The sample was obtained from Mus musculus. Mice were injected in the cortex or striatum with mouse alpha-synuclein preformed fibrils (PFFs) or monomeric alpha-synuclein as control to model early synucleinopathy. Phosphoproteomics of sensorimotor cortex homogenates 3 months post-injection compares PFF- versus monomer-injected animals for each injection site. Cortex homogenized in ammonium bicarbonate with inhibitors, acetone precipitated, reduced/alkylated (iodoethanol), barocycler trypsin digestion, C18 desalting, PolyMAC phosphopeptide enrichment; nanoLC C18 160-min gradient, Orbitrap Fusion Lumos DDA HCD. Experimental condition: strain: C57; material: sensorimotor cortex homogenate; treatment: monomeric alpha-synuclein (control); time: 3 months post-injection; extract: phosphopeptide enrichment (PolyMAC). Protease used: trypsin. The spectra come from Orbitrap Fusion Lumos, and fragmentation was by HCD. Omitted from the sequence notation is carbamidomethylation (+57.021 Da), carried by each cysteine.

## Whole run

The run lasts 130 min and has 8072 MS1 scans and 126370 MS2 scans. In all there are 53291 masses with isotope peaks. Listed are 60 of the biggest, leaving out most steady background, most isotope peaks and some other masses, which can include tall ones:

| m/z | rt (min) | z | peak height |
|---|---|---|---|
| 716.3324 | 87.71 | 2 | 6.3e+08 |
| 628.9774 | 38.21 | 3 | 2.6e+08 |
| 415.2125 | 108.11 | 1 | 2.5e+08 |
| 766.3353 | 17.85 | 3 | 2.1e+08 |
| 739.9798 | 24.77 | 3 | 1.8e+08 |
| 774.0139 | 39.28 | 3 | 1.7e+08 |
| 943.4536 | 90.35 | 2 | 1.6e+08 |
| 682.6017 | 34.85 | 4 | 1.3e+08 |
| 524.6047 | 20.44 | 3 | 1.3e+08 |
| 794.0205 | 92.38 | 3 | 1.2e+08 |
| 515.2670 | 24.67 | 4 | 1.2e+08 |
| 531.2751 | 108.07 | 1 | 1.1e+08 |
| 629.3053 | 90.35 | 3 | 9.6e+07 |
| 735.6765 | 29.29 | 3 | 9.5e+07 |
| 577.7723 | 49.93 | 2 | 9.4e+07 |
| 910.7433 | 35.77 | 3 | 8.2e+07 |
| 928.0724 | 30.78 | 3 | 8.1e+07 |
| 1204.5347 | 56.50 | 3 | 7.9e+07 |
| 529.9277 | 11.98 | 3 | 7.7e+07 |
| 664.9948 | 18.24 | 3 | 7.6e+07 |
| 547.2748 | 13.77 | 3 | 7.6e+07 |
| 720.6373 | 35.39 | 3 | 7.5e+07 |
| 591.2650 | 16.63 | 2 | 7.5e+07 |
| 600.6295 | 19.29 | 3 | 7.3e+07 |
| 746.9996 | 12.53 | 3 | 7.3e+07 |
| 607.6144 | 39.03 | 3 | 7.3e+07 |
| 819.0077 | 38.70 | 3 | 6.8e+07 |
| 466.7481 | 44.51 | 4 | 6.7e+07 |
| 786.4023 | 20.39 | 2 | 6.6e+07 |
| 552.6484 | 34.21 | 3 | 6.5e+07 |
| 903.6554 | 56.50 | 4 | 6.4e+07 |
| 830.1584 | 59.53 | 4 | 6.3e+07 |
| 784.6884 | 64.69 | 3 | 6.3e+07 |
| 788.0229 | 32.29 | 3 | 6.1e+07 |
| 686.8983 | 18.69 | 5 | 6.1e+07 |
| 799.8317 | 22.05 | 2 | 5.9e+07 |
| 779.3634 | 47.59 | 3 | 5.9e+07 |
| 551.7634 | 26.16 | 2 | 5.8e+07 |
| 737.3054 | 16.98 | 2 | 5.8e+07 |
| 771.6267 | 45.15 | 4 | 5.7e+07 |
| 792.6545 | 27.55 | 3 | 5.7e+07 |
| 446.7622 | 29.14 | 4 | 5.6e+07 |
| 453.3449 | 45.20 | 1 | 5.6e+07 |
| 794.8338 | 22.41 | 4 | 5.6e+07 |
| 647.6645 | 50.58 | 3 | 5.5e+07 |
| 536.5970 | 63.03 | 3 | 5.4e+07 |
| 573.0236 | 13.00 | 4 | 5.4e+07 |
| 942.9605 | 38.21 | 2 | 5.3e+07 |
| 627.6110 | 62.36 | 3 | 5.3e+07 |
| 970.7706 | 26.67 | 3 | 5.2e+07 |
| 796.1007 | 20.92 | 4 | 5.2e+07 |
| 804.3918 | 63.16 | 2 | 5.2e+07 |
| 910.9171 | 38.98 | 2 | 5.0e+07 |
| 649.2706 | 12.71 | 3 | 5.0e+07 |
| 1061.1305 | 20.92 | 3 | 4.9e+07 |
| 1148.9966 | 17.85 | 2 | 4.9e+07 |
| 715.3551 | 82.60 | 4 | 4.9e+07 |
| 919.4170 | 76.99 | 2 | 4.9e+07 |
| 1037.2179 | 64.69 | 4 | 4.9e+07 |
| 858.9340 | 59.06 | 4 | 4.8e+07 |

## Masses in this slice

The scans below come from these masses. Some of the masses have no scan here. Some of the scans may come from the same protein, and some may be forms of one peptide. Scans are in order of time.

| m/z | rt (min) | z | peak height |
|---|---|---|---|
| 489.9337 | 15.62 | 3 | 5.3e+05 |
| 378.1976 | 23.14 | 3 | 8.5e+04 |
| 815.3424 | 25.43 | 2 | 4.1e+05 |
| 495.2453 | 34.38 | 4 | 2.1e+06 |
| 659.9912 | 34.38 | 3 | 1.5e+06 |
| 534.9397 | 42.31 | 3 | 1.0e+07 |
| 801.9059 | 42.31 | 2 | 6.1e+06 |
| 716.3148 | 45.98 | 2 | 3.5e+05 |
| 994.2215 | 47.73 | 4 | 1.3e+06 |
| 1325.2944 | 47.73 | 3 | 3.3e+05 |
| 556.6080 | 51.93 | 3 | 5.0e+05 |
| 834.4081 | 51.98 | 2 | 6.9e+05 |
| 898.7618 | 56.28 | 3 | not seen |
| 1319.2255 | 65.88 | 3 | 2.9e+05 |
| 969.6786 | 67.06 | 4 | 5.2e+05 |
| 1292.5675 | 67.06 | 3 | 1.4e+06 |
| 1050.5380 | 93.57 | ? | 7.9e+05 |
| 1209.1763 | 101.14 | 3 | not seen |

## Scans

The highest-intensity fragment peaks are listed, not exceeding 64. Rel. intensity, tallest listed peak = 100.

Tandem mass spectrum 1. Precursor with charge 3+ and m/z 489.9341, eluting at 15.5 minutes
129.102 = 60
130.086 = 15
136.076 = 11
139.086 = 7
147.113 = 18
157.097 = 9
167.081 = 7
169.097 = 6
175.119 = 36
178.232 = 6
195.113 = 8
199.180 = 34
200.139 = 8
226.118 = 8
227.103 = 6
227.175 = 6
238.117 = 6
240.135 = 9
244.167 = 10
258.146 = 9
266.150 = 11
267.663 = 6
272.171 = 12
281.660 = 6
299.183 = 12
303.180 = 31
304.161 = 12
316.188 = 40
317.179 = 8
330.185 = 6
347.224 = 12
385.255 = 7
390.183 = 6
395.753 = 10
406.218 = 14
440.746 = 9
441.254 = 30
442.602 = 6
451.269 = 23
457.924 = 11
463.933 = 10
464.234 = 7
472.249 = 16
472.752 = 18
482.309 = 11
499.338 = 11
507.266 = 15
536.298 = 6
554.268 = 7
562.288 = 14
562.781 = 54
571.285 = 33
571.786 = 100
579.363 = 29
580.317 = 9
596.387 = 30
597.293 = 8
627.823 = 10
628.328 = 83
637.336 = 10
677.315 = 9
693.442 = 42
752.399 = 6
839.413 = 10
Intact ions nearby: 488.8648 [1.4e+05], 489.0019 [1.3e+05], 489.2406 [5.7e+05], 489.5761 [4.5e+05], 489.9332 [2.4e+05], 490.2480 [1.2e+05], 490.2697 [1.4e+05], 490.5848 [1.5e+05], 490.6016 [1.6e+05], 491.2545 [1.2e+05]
Peak identities:
  175.119 y1
  240.135 b5-H2O(2+)
  299.183 b3
  347.224 y6(2+)
  385.255 y3-NH3
  395.753 y7(2+)
  482.309 y4-NH3
  499.338 y4
  579.363 y5-NH3
  580.317 b6-H3PO4
  596.387 y5
  693.442 y6
Match: RAAPTT(ph)PPPPVKR
Match probability: 70%
Alternatives: RAAPT(ph)TPPPPVKR (confidence 25%)
From: NCK-interacting protein with SH3 domain (Nckipsd, Q9ESJ4)

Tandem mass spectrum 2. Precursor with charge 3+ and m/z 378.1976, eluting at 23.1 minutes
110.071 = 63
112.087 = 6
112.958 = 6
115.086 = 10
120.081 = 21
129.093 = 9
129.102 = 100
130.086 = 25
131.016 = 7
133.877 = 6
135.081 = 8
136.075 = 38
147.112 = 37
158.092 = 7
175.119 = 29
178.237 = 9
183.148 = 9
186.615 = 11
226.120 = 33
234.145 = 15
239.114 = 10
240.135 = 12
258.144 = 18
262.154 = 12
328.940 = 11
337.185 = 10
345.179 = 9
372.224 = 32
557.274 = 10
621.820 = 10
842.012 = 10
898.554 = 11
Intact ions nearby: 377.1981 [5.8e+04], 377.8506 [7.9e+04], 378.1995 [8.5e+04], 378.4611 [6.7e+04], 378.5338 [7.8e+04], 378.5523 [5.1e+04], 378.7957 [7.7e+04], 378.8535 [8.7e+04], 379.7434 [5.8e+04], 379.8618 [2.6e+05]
Peak identities: nothing assigned
Match: unidentified

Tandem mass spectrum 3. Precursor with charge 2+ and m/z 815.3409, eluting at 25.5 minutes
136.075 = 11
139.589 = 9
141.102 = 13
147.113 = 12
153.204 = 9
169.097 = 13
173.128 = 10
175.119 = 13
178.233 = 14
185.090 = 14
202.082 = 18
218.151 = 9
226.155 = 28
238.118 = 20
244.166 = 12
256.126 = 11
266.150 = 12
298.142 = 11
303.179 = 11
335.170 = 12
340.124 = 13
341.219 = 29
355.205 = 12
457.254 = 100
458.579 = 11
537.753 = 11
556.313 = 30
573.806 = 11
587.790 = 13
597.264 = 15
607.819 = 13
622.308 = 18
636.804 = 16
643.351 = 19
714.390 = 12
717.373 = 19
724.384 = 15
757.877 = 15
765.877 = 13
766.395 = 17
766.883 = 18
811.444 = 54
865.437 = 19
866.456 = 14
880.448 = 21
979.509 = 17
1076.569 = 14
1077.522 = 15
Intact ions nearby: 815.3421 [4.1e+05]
Peak identities:
  175.119 y1
  202.082 b2
  303.179 y2
  457.254 y4
  556.313 y5
  587.790 y11(2+)
  643.351 y6
  714.390 y7
  811.444 y8
  1076.569 y11-H3PO4
  1077.522 y10
Match: NSSS(ph)PVS(ph)PASVPGQR
Match probability: 75%
Alternatives: NSS(ph)SPVS(ph)PASVPGQR (confidence 20%)
From: Probable E3 ubiquitin-protein ligase IRF2BPL (Irf2bpl, Q8K3X4)

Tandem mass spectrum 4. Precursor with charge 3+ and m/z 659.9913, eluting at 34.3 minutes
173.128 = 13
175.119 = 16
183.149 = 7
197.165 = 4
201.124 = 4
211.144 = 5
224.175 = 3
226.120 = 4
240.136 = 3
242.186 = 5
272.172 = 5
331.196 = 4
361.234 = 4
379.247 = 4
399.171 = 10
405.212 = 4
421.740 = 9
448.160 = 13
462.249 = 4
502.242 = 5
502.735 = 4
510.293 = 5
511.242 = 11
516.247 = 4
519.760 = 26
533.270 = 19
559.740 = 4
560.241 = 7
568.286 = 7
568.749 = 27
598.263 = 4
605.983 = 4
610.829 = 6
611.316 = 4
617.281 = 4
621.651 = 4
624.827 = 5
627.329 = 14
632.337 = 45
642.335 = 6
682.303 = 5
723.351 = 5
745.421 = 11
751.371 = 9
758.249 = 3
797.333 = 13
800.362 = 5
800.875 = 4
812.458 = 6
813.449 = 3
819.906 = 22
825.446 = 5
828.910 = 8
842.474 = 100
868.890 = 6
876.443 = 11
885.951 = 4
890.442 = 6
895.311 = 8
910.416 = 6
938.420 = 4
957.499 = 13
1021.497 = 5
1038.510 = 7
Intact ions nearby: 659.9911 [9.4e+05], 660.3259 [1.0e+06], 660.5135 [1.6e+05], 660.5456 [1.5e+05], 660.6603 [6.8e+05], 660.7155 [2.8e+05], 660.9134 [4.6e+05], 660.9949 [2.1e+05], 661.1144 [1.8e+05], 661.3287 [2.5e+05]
Peak identities:
  175.119 y1
  183.149 internal-PI-CO
  211.144 internal-PI
  224.175 b2-H2O
  242.186 b2
  331.196 b6-H3PO4(2+)
  361.234 b3-H2O
  379.247 b3
  405.212 y3
  421.740 y7(2+)
  462.249 b8-H3PO4(2+)
  516.247 y4-NH3
  519.760 b9-H3PO4(2+)
  533.270 y4
  559.740 b9-H2O(2+)
  560.241 b9-NH3(2+)
  568.286 b10-H3PO4(2+)
  568.749 b9(2+)
  617.281 b10(2+)
  624.827 b11-H3PO4(2+)
  627.329 prec-H3PO4(3+)
  632.337 y5
  723.351 b12(2+)
  745.421 y6
  751.371 y13-H3PO4(2+)
  800.362 y13(2+)
  819.906 y14-H3PO4(2+)
  825.446 y7-NH3
  828.910 b14-H2O(2+)
  842.474 y7
  868.890 y14(2+)
  876.443 y15-H3PO4(2+)
  957.499 y8
  1038.510 b9-H3PO4
Match: KLHGRS(ph)FDDPIVQTER
Match probability: 99%
From: Heat shock 70 kDa protein 4L (Hspa4l, P48722)

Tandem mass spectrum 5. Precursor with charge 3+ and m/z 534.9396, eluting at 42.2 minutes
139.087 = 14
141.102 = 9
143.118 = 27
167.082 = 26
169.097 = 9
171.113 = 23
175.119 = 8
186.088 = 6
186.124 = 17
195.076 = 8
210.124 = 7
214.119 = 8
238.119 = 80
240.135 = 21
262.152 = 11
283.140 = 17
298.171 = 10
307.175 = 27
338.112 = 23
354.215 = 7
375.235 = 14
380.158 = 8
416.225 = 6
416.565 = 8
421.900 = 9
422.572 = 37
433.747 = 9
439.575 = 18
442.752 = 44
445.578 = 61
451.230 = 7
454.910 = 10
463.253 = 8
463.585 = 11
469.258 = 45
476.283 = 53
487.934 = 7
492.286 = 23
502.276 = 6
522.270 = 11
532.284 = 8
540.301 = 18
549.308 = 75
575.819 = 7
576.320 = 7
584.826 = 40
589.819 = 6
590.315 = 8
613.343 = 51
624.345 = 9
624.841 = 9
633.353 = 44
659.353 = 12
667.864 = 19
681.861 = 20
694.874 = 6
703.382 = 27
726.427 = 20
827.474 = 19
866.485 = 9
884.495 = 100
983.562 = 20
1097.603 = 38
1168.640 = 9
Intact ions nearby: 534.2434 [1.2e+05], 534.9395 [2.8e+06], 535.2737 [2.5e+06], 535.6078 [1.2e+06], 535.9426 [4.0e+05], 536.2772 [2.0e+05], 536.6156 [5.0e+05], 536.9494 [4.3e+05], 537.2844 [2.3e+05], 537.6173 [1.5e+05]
Peak identities:
  141.102 internal-PA-CO
  143.118 a2
  169.097 internal-PA
  171.113 b2
  175.119 y1
  186.088 internal-AN
  186.124 internal-NV-CO
  214.119 internal-NV
  240.135 b3-H3PO4
  262.152 y2
  283.140 internal-PAN
  298.171 y5-H2O(2+)
  307.175 y5(2+)
  338.112 b3
  375.235 y3
  422.572 y12(3+)
  433.747 y8-H2O(2+)
  442.752 y8(2+)
  476.283 y4
  492.286 y9(2+)
  502.276 prec-H3PO4(3+)
  522.270 b6-H3PO4
  540.301 y10-H2O(2+)
  549.308 y10(2+)
  575.819 y11-H2O(2+)
  576.320 y11-H2O(2+) M+1
  584.826 y11(2+)
  613.343 y5
  624.345 y12-H2O(2+)
  624.841 y12-NH3(2+)
  633.353 y12(2+)
  667.864 y13-H3PO4(2+)
  703.382 y14-H3PO4(2+)
  726.427 y6
  827.474 y7
  866.485 y8-H2O
  884.495 y8
  983.562 y9
  1097.603 y10
  1168.640 y11
Match: VAS(ph)PANVGTLHTLSR
Match probability: 99%
From: Guanine nucleotide exchange protein SMCR8 (Smcr8, Q3UMB5)

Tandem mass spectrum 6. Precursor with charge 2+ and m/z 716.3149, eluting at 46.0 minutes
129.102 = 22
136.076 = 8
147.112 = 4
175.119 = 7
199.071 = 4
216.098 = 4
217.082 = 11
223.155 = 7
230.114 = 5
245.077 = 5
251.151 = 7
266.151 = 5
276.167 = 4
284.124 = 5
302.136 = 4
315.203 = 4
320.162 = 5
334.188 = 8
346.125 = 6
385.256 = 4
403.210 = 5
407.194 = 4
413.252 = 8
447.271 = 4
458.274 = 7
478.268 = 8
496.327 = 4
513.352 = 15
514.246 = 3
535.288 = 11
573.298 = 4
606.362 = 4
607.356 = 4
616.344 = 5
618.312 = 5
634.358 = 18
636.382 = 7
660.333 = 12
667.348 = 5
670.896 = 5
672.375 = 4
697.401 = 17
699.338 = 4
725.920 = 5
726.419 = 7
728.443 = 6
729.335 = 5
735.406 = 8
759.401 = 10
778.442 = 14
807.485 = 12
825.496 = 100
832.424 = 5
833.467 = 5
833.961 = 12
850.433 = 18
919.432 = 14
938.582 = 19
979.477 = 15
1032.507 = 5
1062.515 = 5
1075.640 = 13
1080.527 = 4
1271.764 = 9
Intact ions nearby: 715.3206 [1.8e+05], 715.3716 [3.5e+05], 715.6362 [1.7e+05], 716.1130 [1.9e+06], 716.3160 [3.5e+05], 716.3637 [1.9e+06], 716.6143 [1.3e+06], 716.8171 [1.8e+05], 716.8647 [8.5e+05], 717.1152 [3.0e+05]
Peak identities:
  175.119 y1
  276.167 y2
  284.124 b3-H2O
  302.136 b3
  458.274 y4-H3PO4
  573.298 y5-H3PO4
  660.333 y6-H3PO4
  759.401 y7-H3PO4
  919.432 y8-H3PO4
  1032.507 y9-H3PO4
Match: EATLCVSDLS(ph)TR
Match probability: 80%
Alternatives: EATLCVSDLST(ph)R (confidence 5%)
From: 5-hydroxytryptamine receptor 2A (Htr2a, P35363)

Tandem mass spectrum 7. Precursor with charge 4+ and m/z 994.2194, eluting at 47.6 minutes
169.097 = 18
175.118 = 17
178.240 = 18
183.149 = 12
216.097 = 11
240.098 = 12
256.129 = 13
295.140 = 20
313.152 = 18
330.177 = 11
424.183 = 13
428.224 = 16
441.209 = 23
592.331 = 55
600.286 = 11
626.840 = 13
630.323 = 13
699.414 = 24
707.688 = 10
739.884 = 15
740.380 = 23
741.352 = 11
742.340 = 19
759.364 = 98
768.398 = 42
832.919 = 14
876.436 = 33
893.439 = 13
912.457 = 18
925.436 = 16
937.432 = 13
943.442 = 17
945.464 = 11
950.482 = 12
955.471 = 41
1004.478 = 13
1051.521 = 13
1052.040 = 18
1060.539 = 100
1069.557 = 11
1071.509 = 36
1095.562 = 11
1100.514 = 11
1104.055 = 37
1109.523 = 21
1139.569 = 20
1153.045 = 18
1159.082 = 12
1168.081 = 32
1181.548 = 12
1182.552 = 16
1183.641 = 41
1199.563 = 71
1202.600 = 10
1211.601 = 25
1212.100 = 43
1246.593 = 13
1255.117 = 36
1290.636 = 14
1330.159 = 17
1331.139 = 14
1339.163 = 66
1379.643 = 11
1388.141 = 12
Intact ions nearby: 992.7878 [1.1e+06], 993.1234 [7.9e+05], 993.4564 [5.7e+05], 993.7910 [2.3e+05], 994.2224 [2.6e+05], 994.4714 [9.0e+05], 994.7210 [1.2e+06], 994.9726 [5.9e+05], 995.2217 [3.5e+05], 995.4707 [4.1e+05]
Peak identities:
  169.097 internal-PA
  175.118 y1
  216.097 internal-SQ
  256.129 internal-PAS
  295.140 internal-PSQ-H2O
  313.152 internal-PSQ
  428.224 internal-SSRP
  441.209 internal-PSQQ
  592.331 y12(2+)
  600.286 b11(2+)
  626.840 y13-H3PO4(2+)
  630.323 b6
  699.414 y7
  739.884 y15-H3PO4(2+)
  740.380 y15-H3PO4(2+) M+1
  741.352 b7-H2O
  742.340 b7-NH3
  759.364 b7
  768.398 y16-H3PO4(2+)
  832.919 y17-H3PO4(2+)
  876.436 y18-H3PO4(2+)
  925.436 y18(2+)
  943.442 b9
  955.471 y20-H3PO4(2+)
  1004.478 y20(2+)
  1060.539 y22-H3PO4(2+)
  1069.557 y11-NH3
  1071.509 b10
  1100.514 y22-H2O(2+)
  1104.055 y23-H3PO4(2+)
  1109.523 y22(2+)
  1139.569 y24-H3PO4(2+)
  1153.045 y23(2+)
  1168.081 y25-H3PO4(2+)
  1181.548 b11-H2O
  1182.552 b11-NH3
  1183.641 y12
  1199.563 b11
  1211.601 y26-H3PO4(2+)
  1212.100 y26-H3PO4(2+) M+1
  1255.117 y27-H3PO4(2+)
  1290.636 y28-H3PO4(2+)
  1339.163 y29-H3PO4(2+)
  1379.643 y29-NH3(2+)
  1388.141 y29(2+)
Match: KANSTQEPSQQPASSGASPLSASEGPES(ph)PGSSRPSVAGLR
Match probability: 99%
From: PDZ and LIM domain protein 5 (Pdlim5, Q8CI51)

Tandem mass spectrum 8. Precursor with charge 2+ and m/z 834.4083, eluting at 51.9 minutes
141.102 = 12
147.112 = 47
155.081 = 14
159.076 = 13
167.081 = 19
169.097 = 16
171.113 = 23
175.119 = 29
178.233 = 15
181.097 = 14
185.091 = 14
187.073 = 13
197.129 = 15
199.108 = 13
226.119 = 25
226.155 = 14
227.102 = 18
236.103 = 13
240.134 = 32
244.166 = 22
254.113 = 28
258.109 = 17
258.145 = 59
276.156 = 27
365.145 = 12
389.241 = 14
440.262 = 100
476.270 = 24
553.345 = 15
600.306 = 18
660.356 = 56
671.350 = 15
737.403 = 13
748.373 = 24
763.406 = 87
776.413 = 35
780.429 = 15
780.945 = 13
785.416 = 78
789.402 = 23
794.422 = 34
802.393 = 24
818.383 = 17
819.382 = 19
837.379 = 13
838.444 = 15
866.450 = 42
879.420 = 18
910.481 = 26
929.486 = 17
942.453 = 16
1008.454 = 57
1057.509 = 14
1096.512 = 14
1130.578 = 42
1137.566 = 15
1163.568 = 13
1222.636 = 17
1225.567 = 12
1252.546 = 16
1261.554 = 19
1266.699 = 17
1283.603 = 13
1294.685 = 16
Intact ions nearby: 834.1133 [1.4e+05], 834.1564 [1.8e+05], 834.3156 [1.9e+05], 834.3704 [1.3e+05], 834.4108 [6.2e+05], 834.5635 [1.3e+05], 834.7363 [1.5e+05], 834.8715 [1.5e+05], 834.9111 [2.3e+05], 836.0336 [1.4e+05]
Peak identities:
  147.112 y1
  167.081 internal-PS-H2O
  185.091 internal-PS
  199.108 internal-EP-CO
  227.102 internal-EP
  258.145 y2-H2O
  276.156 y2
  389.241 y3
  440.262 b4-H3PO4
  476.270 y4
  600.306 y11-H3PO4(2+)
  660.356 y6
  748.373 b6
  785.416 prec-H3PO4(2+)
  789.402 y7
  879.420 b7
  910.481 b8-H3PO4
  1008.454 b8
  1130.578 y10
  1261.554 b11-H2O
  1294.685 b12-H3PO4
Match: RITS(ph)PLMEPSSIEK
Match probability: 95%
From: Proteasome subunit alpha type-5 (Psma5, Q9Z2U1)

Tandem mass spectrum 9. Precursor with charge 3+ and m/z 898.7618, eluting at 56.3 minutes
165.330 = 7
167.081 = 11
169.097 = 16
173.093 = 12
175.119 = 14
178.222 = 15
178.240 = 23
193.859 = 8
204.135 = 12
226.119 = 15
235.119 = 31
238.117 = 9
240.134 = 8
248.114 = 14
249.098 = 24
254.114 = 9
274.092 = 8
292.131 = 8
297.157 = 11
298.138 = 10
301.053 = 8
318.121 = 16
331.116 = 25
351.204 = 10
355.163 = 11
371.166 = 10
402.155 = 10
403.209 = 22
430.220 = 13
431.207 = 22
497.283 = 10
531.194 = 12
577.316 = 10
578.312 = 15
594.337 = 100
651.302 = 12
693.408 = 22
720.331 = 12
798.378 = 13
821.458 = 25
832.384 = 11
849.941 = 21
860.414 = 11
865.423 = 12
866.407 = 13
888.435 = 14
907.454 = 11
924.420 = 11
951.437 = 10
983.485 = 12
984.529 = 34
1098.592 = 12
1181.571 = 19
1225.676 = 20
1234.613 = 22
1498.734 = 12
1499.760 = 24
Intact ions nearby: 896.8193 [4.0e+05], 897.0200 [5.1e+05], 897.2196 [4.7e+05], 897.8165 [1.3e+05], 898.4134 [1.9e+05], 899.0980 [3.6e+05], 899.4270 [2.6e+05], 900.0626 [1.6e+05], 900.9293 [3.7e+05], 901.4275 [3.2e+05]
Peak identities:
  175.119 y1
  248.114 b2-H2O
  249.098 b2-NH3
  497.283 y4
  577.316 y5-NH3
  594.337 y5
  693.408 y6
  720.331 b7-NH3
  821.458 y7
  866.407 b8
  888.435 b17-H3PO4(2+)
  984.529 y8
  1225.676 y11
  1234.613 y23-H3PO4(2+)
Match: QHSLPSSEHLGT(ph)DGALYQVPPQPR
Match probability: 65%
Alternatives: QHS(ph)LPSSEHLGTDGALYQVPPQPR (confidence 10%); QHSLPS(ph)SEHLGTDGALYQVPPQPR (confidence 5%); QHSLPSS(ph)EHLGTDGALYQVPPQPR (confidence 5%)
From: NCK-interacting protein with SH3 domain (Nckipsd, Q9ESJ4)

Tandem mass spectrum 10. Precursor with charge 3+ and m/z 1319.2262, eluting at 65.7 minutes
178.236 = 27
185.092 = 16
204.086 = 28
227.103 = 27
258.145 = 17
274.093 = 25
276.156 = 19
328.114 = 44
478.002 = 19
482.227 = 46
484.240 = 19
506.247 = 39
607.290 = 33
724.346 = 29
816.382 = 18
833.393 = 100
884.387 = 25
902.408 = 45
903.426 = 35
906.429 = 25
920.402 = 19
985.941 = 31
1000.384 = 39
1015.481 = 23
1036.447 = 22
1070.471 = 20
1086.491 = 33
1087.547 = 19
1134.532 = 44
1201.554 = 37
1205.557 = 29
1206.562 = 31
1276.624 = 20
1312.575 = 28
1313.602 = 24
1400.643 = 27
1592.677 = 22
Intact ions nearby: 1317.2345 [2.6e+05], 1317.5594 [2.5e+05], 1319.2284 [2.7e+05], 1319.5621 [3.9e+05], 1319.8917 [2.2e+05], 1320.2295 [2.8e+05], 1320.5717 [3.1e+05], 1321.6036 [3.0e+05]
Peak identities:
  185.092 internal-PS
  227.103 internal-PE
  258.145 y2-H2O
  276.156 y2
  328.114 internal-PDD
  482.227 b5
  506.247 y4
  607.290 y5
  833.393 y7
  902.408 y8-H3PO4
  906.429 b9
  1000.384 y8
  1015.481 y9-H3PO4
  1134.532 b11
  1201.554 y11-H3PO4
  1205.557 b12
  1206.562 b12 M+1
  1276.624 b13
  1400.643 y13-H3PO4
Match: APSPEPPTEEVAAETNST(ph)PDDLEAQDALS(ph)PETTEEK
Match probability: 60%
Alternatives: APSPEPPTEEVAAETNS(ph)TPDDLEAQDALS(ph)PETTEEK (confidence 25%); APSPEPPTEEVAAET(ph)NSTPDDLEAQDALS(ph)PETTEEK (confidence 5%)
From: NCK-interacting protein with SH3 domain (Nckipsd, Q9ESJ4)

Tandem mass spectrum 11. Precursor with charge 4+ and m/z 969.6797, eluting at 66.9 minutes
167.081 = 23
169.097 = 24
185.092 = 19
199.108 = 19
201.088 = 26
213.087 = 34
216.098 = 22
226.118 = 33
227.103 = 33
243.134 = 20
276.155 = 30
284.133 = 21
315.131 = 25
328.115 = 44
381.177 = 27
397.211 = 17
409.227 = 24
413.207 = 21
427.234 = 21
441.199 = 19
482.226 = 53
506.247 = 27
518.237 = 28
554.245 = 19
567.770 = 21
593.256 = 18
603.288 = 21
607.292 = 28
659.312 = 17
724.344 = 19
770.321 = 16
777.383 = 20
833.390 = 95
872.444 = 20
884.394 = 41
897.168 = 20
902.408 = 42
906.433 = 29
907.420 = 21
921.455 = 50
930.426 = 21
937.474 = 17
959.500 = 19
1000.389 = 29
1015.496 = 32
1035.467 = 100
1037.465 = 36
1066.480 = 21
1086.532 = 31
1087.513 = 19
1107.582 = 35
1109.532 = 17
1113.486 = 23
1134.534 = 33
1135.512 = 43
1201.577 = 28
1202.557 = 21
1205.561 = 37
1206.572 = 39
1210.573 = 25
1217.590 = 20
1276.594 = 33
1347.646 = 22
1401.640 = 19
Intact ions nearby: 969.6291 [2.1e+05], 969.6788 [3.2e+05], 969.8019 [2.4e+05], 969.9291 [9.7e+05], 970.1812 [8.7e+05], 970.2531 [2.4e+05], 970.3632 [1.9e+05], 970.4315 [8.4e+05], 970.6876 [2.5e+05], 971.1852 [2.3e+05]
Peak identities:
  169.097 b2
  276.155 y2
  315.131 internal-AQD
  328.115 internal-PDD
  441.199 internal-PDDL
  482.226 b5
  506.247 y4
  554.245 internal-PPTEE
  607.292 y5
  777.383 b8
  833.390 y7
  902.408 y8-H3PO4
  906.433 b9
  1000.389 y8
  1015.496 y9-H3PO4
  1035.467 b10
  1086.532 y10-H3PO4
  1113.486 y9
  1134.534 b11
  1201.577 y11-H3PO4
  1205.561 b12
  1206.572 b12 M+1
  1276.594 b13
Match: APSPEPPTEEVAAETNSTPDDLEAQDALS(ph)PETTEEK
Match probability: 90%
From: NCK-interacting protein with SH3 domain (Nckipsd, Q9ESJ4)

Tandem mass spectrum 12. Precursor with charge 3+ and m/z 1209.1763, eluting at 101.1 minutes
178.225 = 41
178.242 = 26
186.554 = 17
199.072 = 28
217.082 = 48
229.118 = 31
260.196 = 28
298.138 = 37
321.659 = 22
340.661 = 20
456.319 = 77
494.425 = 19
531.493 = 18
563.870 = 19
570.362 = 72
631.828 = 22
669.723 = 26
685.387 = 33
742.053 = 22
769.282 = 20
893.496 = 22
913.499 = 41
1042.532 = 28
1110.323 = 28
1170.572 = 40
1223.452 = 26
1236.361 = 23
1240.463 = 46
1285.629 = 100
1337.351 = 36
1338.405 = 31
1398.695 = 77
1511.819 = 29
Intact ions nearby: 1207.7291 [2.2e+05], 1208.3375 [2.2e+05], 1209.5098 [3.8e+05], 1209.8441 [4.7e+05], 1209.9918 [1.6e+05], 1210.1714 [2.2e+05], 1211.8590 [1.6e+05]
Peak identities:
  199.072 internal-SE-H2O
  217.082 internal-SE
  229.118 internal-EV
  260.196 y2
  456.319 y4
  570.362 y5
  685.387 y6
  913.499 y8
  1042.532 y9
  1110.323 b13-H3PO4
  1285.629 y11
  1337.351 b14
  1398.695 y12
  1511.819 y13
Match: TGGGGGAS(ph)GS(ph)DEDEVSEVESFILDQEDLDNPVLK
Match probability: 35%
Alternatives: T(ph)GGGGGAS(ph)GSDEDEVSEVESFILDQEDLDNPVLK (confidence 20%); T(ph)GGGGGASGS(ph)DEDEVSEVESFILDQEDLDNPVLK (confidence 15%)
From: Ankyrin repeat and KH domain containing 1 (Ankhd1, E9PUR0), if the peptide is right

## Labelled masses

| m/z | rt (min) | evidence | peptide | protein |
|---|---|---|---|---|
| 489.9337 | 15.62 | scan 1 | RAAPTT(ph)PPPPVKR (site uncertain) | Nckipsd |
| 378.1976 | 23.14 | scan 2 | unknown | - |
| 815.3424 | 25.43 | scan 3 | NSSS(ph)PVS(ph)PASVPGQR (site uncertain) | Irf2bpl |
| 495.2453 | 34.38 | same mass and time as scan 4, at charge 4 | KLHGRS(ph)FDDPIVQTER | Hspa4l |
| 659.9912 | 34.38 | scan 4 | KLHGRS(ph)FDDPIVQTER | Hspa4l |
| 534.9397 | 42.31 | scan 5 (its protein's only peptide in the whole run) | VAS(ph)PANVGTLHTLSR | Smcr8 (rests on one peptide) |
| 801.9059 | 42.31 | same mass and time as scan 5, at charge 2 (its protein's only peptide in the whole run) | VAS(ph)PANVGTLHTLSR | Smcr8 (rests on one peptide) |
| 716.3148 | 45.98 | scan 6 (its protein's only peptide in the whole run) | EATLCVSDLS(ph)TR (site uncertain) | Htr2a (rests on one peptide) |
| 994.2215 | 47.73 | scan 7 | KANSTQEPSQQPASSGASPLSASEGPES(ph)PGSSRPSVAGLR | Pdlim5 |
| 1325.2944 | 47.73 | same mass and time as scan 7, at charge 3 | KANSTQEPSQQPASSGASPLSASEGPES(ph)PGSSRPSVAGLR | Pdlim5 |
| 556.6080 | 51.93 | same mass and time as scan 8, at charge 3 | RITS(ph)PLMEPSSIEK | Psma5 |
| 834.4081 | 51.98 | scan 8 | RITS(ph)PLMEPSSIEK | Psma5 |
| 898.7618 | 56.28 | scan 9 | QHSLPSSEHLGT(ph)DGALYQVPPQPR (site uncertain) | Nckipsd |
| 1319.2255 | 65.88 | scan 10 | APSPEPPTEEVAAETNST(ph)PDDLEAQDALS(ph)PETTEEK (site uncertain) | Nckipsd |
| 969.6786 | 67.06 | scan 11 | APSPEPPTEEVAAETNSTPDDLEAQDALS(ph)PETTEEK | Nckipsd |
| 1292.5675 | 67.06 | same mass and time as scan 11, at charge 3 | APSPEPPTEEVAAETNSTPDDLEAQDALS(ph)PETTEEK | Nckipsd |
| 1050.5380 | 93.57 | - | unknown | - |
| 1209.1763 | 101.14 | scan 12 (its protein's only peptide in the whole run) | TGGGGGAS(ph)GS(ph)DEDEVSEVESFILDQEDLDNPVLK (only a guess) | Ankhd1, if the peptide is right (rests on one peptide) |

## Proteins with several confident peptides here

- Scans 1, 9, 10 and 11: 3 peptides of NCK-interacting protein with SH3 domain (Nckipsd, Q9ESJ4). These scans cover residues 145-181 and 258-293 of its 714 residues.